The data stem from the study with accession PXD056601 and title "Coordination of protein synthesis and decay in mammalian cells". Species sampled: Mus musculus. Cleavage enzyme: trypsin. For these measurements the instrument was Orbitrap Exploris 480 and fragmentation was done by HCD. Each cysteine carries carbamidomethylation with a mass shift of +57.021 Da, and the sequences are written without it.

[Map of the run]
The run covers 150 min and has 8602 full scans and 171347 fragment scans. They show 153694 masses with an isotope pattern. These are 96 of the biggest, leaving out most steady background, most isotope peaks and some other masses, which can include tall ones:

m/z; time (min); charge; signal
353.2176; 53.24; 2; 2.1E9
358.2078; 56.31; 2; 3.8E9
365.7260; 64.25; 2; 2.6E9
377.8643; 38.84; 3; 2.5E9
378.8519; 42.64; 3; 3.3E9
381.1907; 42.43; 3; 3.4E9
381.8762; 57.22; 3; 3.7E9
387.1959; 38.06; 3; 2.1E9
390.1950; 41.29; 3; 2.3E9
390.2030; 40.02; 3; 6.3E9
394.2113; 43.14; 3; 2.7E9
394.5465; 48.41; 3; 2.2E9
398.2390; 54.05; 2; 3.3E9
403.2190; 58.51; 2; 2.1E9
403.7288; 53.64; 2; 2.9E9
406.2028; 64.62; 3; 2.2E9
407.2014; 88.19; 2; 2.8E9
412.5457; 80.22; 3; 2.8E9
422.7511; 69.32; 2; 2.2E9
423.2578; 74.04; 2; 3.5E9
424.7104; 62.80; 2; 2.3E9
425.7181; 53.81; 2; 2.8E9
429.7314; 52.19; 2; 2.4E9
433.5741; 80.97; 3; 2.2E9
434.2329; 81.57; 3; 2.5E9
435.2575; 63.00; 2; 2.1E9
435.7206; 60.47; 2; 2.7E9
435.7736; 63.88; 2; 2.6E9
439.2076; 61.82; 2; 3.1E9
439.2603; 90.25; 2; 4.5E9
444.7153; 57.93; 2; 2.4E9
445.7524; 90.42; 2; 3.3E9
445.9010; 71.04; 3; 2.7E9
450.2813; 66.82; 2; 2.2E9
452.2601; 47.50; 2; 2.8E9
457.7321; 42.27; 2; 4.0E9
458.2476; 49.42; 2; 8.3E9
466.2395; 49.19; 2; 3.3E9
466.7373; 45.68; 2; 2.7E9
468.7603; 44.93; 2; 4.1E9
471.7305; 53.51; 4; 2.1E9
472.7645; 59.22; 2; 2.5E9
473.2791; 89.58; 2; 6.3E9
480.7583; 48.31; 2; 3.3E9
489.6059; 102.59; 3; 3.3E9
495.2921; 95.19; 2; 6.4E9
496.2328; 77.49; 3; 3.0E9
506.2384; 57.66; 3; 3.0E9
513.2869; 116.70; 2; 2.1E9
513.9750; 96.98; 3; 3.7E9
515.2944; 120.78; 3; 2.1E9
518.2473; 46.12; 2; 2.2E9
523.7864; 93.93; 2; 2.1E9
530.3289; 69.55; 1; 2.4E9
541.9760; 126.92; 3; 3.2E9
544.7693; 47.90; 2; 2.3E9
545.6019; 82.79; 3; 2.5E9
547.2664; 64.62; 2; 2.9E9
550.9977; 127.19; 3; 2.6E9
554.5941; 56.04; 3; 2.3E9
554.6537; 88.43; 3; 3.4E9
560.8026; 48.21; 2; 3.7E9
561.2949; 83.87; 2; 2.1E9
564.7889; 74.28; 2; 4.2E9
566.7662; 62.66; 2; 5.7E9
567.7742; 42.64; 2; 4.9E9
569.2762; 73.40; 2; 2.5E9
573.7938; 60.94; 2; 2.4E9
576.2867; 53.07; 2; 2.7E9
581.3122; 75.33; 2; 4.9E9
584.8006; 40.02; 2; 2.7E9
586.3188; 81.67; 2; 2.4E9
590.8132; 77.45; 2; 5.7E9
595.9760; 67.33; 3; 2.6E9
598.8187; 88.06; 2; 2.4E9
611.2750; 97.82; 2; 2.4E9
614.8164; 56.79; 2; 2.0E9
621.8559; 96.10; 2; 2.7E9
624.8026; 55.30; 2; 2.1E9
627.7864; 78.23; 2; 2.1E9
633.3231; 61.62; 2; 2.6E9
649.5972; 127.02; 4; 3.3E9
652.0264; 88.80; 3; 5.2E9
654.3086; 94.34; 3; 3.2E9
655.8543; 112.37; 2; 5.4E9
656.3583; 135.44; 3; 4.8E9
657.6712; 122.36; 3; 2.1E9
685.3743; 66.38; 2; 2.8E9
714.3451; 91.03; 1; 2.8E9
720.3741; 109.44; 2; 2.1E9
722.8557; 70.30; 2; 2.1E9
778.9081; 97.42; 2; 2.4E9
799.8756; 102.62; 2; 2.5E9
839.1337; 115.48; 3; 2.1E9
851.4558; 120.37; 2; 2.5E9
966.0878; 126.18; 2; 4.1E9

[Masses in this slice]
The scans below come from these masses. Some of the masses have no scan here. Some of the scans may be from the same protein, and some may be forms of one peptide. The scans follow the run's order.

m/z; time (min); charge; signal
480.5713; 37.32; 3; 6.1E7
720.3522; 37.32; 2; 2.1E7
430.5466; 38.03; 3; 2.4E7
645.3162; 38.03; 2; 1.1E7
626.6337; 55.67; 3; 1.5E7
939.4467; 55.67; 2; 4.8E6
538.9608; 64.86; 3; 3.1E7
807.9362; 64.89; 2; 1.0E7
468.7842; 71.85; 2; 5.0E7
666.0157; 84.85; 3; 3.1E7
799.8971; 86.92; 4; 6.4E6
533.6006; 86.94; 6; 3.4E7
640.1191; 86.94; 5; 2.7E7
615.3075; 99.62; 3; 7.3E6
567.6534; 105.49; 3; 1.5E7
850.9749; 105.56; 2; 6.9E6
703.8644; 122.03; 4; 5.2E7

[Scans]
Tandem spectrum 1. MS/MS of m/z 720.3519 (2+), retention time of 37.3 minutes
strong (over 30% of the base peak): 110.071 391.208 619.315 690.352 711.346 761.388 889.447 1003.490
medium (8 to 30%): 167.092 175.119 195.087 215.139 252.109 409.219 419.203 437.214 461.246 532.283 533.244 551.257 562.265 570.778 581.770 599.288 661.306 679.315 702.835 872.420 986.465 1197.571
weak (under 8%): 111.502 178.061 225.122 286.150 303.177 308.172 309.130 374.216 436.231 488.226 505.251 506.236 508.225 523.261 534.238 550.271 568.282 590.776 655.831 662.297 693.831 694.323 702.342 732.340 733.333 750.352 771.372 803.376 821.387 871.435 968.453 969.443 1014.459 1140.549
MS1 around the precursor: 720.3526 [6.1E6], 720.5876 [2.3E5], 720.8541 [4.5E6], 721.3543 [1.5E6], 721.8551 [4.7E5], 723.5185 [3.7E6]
Peak identities:
175.119 y1
303.177 y2
374.216 y3
461.246 y4
532.283 y5
619.315 y6
690.352 y7
761.388 y8
889.447 y9
1003.490 y10
1140.549 y11
570.778 y11^2
1197.571 y12
599.288 y12^2
655.831 y13^2
437.214 b4
551.257 b5
679.315 b6
750.352 b7
821.387 b8
286.150 y2-NH3
871.435 y9-H2O
872.420 y9-NH3
986.465 y10-NH3
562.265 y11-NH3^2
590.776 y12-NH3^2
225.122 b2-H2O
419.203 b4-H2O
533.244 b5-H2O
661.306 b6-H2O
732.340 b7-H2O
803.376 b8-H2O
215.139 a2
409.219 a4
523.261 a5
711.346 precursor-H2O^2
167.092 internal GH-CO
195.087 internal GH
252.109 internal HN
308.172 internal LGH
309.130 internal GHN
110.071 Imm-H
Peptide call: ELGHNQAASASAQR
Confidence in the match: 99%
From: Nuclear mitotic apparatus protein 1 (Numa1, E9Q7G0)

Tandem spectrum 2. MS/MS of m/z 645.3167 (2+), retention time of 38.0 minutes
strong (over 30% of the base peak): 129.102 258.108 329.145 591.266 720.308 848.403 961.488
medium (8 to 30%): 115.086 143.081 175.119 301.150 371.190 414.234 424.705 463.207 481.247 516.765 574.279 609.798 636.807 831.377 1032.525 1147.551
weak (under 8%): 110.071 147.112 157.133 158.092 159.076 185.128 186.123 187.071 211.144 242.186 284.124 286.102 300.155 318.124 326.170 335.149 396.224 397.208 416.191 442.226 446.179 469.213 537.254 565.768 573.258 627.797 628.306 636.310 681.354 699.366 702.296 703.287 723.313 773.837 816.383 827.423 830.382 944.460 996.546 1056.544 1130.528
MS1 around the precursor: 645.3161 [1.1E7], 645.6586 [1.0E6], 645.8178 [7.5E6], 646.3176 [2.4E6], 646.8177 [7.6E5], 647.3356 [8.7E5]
Peak identities:
175.119 y1
335.149 y2
463.207 y3
591.266 y4
720.308 y5
848.403 y6
424.705 y6^2
961.488 y7
481.247 y7^2
1032.525 y8
516.765 y8^2
1147.551 y9
574.279 y9^2
609.798 y10^2
143.081 b2
258.108 b3
329.145 b4
442.226 b5
699.366 b7
827.423 b8
158.092 y1-NH3
318.124 y2-NH3
446.179 y3-NH3
573.258 y4-H2O
702.296 y5-H2O
703.287 y5-NH3
831.377 y6-NH3
416.191 y6-NH3^2
944.460 y7-NH3
1130.528 y9-NH3
565.768 y9-NH3^2
681.354 b7-H2O
115.086 a2
301.150 a4
414.234 a5
636.310 precursor-H2O^2
636.807 precursor-NH3^2
157.133 internal AL-CO
159.076 internal AD-CO
185.128 internal AL
187.071 internal AD
242.186 internal LK
300.155 internal DAL
371.190 internal ADAL
Peptide call: AADALKEQQCR
Confidence in the match: 99%
From: Nuclear mitotic apparatus protein 1 (Numa1, E9Q7G0)

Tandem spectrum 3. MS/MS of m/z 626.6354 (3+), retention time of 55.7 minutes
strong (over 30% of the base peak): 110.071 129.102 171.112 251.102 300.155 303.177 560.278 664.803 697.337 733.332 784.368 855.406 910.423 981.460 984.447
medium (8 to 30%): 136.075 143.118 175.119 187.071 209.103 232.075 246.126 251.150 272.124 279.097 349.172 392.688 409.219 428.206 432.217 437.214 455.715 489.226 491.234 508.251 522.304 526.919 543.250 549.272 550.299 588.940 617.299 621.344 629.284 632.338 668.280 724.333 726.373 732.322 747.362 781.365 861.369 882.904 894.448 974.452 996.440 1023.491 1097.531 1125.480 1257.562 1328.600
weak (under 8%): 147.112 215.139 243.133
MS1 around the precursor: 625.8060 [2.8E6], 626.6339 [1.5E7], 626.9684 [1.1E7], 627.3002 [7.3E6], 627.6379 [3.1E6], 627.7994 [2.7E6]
Peak identities:
175.119 y1
303.177 y2
432.217 y3
560.278 y4
697.337 y5
349.172 y5^2
784.368 y6
392.688 y6^2
855.406 y7
428.206 y7^2
984.447 y8
1097.531 y9
549.272 y9^2
1257.562 y10
629.284 y10^2
1328.600 y11
664.803 y11^2
733.332 y12^2
526.919 y13^3
882.904 y15^2
588.940 y15^3
171.112 b2
300.155 b3
550.299 b5
781.365 b7
894.448 b8
1023.491 b9
543.250 y4-NH3
724.333 y12-H2O^2
143.118 a2
522.304 a5
187.071 internal GE
209.103 internal HA
215.139 internal EL-CO
232.075 internal AC
243.133 internal EL
251.150 internal LH
437.214 internal GELH
110.071 Imm-H
Peptide call: IGELHACIEASHQEQR
Confidence in the match: 99%
From: Nuclear mitotic apparatus protein 1 (Numa1, E9Q7G0)
Further peaks fit a co-eluting peptide: DYLEDQQEGR/2 at m/z 626.77, with b2 279.097, y5 617.299, y6 732.322, y7 861.369, y8 974.452

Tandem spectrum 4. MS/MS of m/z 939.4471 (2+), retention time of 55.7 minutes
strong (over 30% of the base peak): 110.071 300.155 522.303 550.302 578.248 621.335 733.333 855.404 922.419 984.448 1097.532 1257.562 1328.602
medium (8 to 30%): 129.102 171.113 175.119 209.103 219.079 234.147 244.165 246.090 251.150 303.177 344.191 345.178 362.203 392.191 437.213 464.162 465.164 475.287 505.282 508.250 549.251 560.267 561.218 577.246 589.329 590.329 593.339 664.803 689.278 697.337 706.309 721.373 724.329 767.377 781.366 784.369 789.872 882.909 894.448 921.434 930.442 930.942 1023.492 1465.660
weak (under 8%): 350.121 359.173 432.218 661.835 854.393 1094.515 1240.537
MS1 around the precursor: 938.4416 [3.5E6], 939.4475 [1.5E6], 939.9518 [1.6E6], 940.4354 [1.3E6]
The same neutral mass as scan 3, in a different charge state and at about the same time. Shared peaks include scan 3's y7, y8, y9, y10, y11, y11^2, y12^2 and y15^2.
Peak identities:
175.119 y1
303.177 y2
432.218 y3
697.337 y5
784.369 y6
855.404 y7
984.448 y8
1097.532 y9
1257.562 y10
1328.602 y11
664.803 y11^2
1465.660 y12
733.333 y12^2
789.872 y13^2
854.393 y14^2
882.909 y15^2
171.113 b2
300.155 b3
550.302 b5
621.335 b6
781.366 b7
894.448 b8
1023.492 b9
1240.537 y10-NH3
724.329 y12-H2O^2
522.303 a5
593.339 a6
930.442 precursor-H2O^2
930.942 precursor-NH3^2
209.103 internal HA
251.150 internal LH
437.213 internal GELH
110.071 Imm-H
Peptide call: IGELHACIEASHQEQR
Confidence in the match: 99%
From: Nuclear mitotic apparatus protein 1 (Numa1, E9Q7G0)

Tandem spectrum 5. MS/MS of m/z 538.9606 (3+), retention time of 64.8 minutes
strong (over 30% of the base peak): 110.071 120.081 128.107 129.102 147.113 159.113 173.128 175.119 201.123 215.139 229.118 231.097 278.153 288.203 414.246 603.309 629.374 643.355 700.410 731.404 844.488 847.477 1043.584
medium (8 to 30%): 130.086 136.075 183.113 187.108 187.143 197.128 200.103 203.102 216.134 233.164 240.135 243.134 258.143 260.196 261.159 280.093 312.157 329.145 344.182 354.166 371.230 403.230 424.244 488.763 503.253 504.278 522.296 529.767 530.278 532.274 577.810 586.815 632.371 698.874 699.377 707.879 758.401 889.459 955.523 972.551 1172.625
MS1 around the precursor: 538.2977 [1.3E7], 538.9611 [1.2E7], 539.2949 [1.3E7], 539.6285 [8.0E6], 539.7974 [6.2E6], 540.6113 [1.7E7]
Peak identities:
147.113 y1
403.230 y3
532.274 y4
603.309 y5
731.404 y6
844.488 y7
972.551 y8
1043.584 y9
522.296 y9^2
1172.625 y10
586.815 y10^2
643.355 y11^2
707.879 y12^2
758.401 y13^2
201.123 b2
129.102 y1-H2O
130.086 y1-NH3
258.143 y2-NH3
955.523 y8-NH3
577.810 y10-H2O^2
698.874 y12-H2O^2
183.113 b2-H2O
312.157 b3-H2O
173.128 a2
329.145 internal EAQ
344.182 internal TEL
699.377 y12-H2O^2 isotope
Peptide call: VTELEAQLKAEQQK
Confidence in the match: 99%
From: Nuclear mitotic apparatus protein 1 (Numa1, E9Q7G0)

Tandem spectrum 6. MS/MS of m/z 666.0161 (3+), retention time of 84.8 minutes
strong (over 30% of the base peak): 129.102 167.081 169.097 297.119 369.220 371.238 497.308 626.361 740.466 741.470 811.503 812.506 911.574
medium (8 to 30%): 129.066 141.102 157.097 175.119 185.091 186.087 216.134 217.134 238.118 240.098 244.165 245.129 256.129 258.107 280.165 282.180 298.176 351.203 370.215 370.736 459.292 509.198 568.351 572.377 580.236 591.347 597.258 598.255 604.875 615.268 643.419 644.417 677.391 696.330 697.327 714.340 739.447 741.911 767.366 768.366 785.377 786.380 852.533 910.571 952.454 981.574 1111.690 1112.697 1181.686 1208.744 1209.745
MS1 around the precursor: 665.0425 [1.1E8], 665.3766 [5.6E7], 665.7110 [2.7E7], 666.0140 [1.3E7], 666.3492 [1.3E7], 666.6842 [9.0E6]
Peak identities:
175.119 y1
369.220 y3
626.361 y5
739.447 y6
852.533 y7
981.574 y8
1181.686 y10
591.347 y10^2
677.391 y12^2
741.911 y13^2
129.066 b2
258.107 b3
240.098 b3-H2O
Peptide call: AGEQQETASLELLKEPPR
Confidence in the match: 99%
From: Nuclear mitotic apparatus protein 1 (Numa1, E9Q7G0)

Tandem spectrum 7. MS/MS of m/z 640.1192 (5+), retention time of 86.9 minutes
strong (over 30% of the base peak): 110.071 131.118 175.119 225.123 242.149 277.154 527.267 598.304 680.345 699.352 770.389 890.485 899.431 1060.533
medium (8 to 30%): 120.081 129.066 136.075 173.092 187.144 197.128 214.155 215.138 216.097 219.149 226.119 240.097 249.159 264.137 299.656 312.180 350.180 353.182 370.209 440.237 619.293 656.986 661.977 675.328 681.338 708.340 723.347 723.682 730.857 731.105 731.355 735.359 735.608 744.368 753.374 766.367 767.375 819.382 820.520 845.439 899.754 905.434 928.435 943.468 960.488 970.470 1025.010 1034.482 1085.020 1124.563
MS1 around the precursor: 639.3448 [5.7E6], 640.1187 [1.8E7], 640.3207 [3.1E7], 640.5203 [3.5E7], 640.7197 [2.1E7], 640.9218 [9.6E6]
Peak identities:
175.119 y1
312.180 y2
440.237 y3
527.267 y4
264.137 y4^2
598.304 y5
299.656 y5^2
699.352 y6
350.180 y6^2
770.389 y7
899.431 y8
970.470 y9
675.328 y12^2
753.374 y13^2
845.439 y15^2
960.488 y17^2
1025.010 y18^2
1060.533 y19^2
1124.563 y20^2
905.434 y24^3
242.149 b2
370.209 b3
681.338 y6-H2O
744.368 y13-H2O^2
225.123 b2-NH3
353.182 b3-NH3
214.155 a2
173.092 internal AT
216.097 internal SQ
110.071 Imm-H
Peptide call: IQQLEEAHQAETEALRHELAEATASQHR
Confidence in the match: 99%
From: Nuclear mitotic apparatus protein 1 (Numa1, E9Q7G0)

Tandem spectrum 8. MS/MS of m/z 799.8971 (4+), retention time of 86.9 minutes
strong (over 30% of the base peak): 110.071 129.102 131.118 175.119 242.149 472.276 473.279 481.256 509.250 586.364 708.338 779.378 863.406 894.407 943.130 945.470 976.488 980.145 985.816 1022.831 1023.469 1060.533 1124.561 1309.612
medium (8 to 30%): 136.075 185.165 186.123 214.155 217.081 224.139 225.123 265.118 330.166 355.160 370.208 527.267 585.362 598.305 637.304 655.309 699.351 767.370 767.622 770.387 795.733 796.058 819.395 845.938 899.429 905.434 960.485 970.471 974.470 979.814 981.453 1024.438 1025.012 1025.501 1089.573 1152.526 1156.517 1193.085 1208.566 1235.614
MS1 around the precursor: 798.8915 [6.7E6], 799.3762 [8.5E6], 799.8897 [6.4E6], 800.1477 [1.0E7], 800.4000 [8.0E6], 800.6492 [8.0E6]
Same neutral mass as scan 7, at another charge and at about the same time. Shared peaks include that scan's y7, y8, y9, y17^2, y18^2, y19^2, y20^2 and y24^3.
Peak identities:
175.119 y1
527.267 y4
598.305 y5
699.351 y6
770.387 y7
899.429 y8
970.471 y9
960.485 y17^2
1025.012 y18^2
1060.533 y19^2
1124.561 y20^2
1193.085 y21^2
795.733 y21^3
819.395 y22^3
905.434 y24^3
943.130 y25^3
985.816 y26^3
242.149 b2
370.208 b3
509.250 y4-H2O
224.139 b2-H2O
225.123 b2-NH3
214.155 a2
110.071 Imm-H
Peptide call: IQQLEEAHQAETEALRHELAEATASQHR
Confidence in the match: 99%
From: Nuclear mitotic apparatus protein 1 (Numa1, E9Q7G0)

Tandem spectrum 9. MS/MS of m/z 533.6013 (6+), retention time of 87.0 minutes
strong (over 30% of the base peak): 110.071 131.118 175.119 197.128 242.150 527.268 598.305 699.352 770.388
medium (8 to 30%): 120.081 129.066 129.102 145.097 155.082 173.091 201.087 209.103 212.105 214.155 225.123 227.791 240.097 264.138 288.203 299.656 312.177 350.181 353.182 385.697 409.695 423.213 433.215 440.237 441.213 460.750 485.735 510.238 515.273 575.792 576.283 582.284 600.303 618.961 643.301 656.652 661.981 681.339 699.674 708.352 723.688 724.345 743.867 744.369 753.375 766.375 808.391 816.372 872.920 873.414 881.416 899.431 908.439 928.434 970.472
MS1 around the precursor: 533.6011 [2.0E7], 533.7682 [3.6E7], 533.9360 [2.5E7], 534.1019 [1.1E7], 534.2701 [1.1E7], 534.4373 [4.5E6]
The same neutral mass as scan 7, at another charge and at about the same time. Recurring here: scan 7's y5, y5^2, y6, y6^2, y7, y8, y9 and y13^2.
Peak identities:
175.119 y1
312.177 y2
440.237 y3
527.268 y4
264.138 y4^2
598.305 y5
299.656 y5^2
699.352 y6
350.181 y6^2
770.388 y7
385.697 y7^2
899.431 y8
970.472 y9
485.735 y9^2
753.375 y13^2
242.150 b2
423.213 y3-NH3
510.238 y4-NH3
681.339 y6-H2O
881.416 y8-H2O
441.213 y8-H2O^2
744.369 y13-H2O^2
225.123 b2-NH3
353.182 b3-NH3
724.345 b6-NH3
214.155 a2
145.097 internal AT-CO
155.082 internal AT-H2O
173.091 internal AT
201.087 internal EA
209.103 internal AH
110.071 Imm-H
Peptide call: IQQLEEAHQAETEALRHELAEATASQHR
Confidence in the match: 90%
From: Nuclear mitotic apparatus protein 1 (Numa1, E9Q7G0)

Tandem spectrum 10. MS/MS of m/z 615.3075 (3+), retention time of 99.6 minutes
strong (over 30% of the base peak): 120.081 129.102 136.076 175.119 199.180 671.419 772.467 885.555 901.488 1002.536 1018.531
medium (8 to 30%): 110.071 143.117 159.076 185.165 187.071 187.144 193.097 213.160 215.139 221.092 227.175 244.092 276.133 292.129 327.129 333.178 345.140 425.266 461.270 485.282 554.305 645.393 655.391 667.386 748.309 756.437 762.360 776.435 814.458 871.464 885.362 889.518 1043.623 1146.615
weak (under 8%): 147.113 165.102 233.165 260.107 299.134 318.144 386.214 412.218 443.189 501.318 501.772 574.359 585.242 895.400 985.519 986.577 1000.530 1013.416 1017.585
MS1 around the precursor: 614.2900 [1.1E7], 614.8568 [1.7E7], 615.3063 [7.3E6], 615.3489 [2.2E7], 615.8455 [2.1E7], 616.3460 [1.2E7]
Peak identities:
147.113 y1
333.178 y3
461.270 y4
574.359 y5
645.393 y6
776.435 y7
889.518 y8
1017.585 y9
1146.615 y10
221.092 b2
292.129 b3
129.102 y1-H2O
193.097 a2
260.107 internal GAM
120.081 Imm-F
136.076 Imm-Y
Peptide call: YGAMFQEQLMALKGEK
Confidence in the match: 99%
From: Nuclear mitotic apparatus protein 1 (Numa1, E9Q7G0)
Further peaks fit a co-eluting peptide: LITSFLELHR/2 at m/z 614.86, with y1 175.119, b2 227.175, y3 425.266, y4 554.305, y5 667.386, y6 814.458, y7 901.488, y8 1002.536

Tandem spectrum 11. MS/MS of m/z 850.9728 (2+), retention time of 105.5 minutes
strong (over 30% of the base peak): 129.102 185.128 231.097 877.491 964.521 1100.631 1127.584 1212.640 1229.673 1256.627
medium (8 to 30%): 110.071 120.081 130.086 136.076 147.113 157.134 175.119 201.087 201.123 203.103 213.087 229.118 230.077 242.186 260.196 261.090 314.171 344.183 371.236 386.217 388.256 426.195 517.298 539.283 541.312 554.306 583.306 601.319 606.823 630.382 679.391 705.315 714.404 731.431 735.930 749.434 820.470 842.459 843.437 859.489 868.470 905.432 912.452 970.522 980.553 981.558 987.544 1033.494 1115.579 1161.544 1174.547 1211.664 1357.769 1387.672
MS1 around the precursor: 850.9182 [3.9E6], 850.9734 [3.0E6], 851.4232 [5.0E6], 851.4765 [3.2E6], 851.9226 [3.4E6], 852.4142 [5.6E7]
Peak identities:
147.113 y1
260.196 y2
388.256 y3
517.298 y4
630.382 y5
731.431 y6
859.489 y7
987.544 y8
1100.631 y9
1229.673 y10
1357.769 y11
679.391 y11^2
735.930 y12^2
231.097 b2
344.183 b3
601.319 b5
714.404 b6
842.459 b7
970.522 b8
129.102 y1-H2O
130.086 y1-NH3
242.186 y2-H2O
1211.664 y10-H2O
1212.640 y10-NH3
606.823 y10-NH3^2
213.087 b2-H2O
583.306 b5-H2O
203.103 a2
Peptide call: TELKELQQTLEQLK
Confidence in the match: 99%
From: Nuclear mitotic apparatus protein 1 (Numa1, E9Q7G0)
Further peaks fit a co-eluting peptide: IAEMEYSGANSIFLR/2 at m/z 850.92, with y1 175.119, b2 185.128, b3 314.171, y6 749.434, y7 820.470, y8 877.491, y9 964.521, y10 1127.584, y11 1256.627, y12 1387.672

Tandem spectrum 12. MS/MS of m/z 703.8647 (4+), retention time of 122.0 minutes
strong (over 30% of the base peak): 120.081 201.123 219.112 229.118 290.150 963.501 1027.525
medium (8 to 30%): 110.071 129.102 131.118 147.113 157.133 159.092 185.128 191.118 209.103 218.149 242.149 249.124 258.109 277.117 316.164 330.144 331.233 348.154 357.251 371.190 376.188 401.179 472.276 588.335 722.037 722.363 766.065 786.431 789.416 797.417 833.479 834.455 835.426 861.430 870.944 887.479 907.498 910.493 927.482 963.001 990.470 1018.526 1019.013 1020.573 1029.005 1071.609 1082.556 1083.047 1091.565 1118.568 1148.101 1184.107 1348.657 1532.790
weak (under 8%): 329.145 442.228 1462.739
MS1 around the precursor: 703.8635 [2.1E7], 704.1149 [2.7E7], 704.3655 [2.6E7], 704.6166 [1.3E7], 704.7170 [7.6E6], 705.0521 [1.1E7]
Peak identities:
147.113 y1
218.149 y2
331.233 y3
588.335 y5
861.430 y8
990.470 y9
1118.568 y10
1348.657 y12
1532.790 y14
835.426 y15^2
870.944 y16^2
927.482 y17^2
963.001 y18^2
1027.525 y19^2
1091.565 y20^2
1148.101 y21^2
789.416 y22^3
229.118 b2
376.188 b3
129.102 y1-H2O
722.363 y13-H2O^2
1018.526 y19-H2O^2
1019.013 y19-NH3^2
1082.556 y20-H2O^2
1083.047 y20-NH3^2
201.123 a2
157.133 internal AL-CO
185.128 internal AL
191.118 internal FA-CO
209.103 internal AH
219.112 internal FA
242.149 internal LQ
249.124 internal EF-CO
258.109 internal QE
277.117 internal EF
290.150 internal FAA
329.145 internal QEA
330.144 internal EFA-H2O
348.154 internal EFA
371.190 internal LQE
442.228 internal ALQE
472.276 internal LTEK
110.071 Imm-H
120.081 Imm-F
963.501 y18^2 isotope
Peptide call: VEFAALQEALAHALTEKEGTDQELAK
Confidence in the match: 99%
From: Nuclear mitotic apparatus protein 1 (Numa1, E9Q7G0)

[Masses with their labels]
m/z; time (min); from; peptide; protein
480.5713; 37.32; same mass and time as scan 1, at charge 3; ELGHNQAASASAQR; Numa1
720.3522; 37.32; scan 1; ELGHNQAASASAQR; Numa1
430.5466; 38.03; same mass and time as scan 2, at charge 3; AADALKEQQCR; Numa1
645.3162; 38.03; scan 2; AADALKEQQCR; Numa1
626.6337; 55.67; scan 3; IGELHACIEASHQEQR; Numa1
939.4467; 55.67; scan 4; IGELHACIEASHQEQR; Numa1
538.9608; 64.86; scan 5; VTELEAQLKAEQQK; Numa1
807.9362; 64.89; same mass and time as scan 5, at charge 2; VTELEAQLKAEQQK; Numa1
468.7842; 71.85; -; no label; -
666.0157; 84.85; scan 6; AGEQQETASLELLKEPPR; Numa1
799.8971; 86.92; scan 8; IQQLEEAHQAETEALRHELAEATASQHR; Numa1
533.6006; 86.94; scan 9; IQQLEEAHQAETEALRHELAEATASQHR; Numa1
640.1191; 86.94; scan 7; IQQLEEAHQAETEALRHELAEATASQHR; Numa1
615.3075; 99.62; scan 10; YGAMFQEQLMALKGEK; Numa1
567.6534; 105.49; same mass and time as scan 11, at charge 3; TELKELQQTLEQLK; Numa1
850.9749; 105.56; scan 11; TELKELQQTLEQLK; Numa1
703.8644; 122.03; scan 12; VEFAALQEALAHALTEKEGTDQELAK; Numa1

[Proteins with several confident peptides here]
- Scans 1, 2, 3, 4, 5, 6, 7, 8, 9, 10, 11 and 12: 9 peptides of Nuclear mitotic apparatus protein 1 (Numa1, E9Q7G0). These scans cover residues 646-661, 667-680, 719-729, 765-792, 821-836, 913-930, 1030-1055, 1065-1078 and 1173-1186 of its 2094 residues.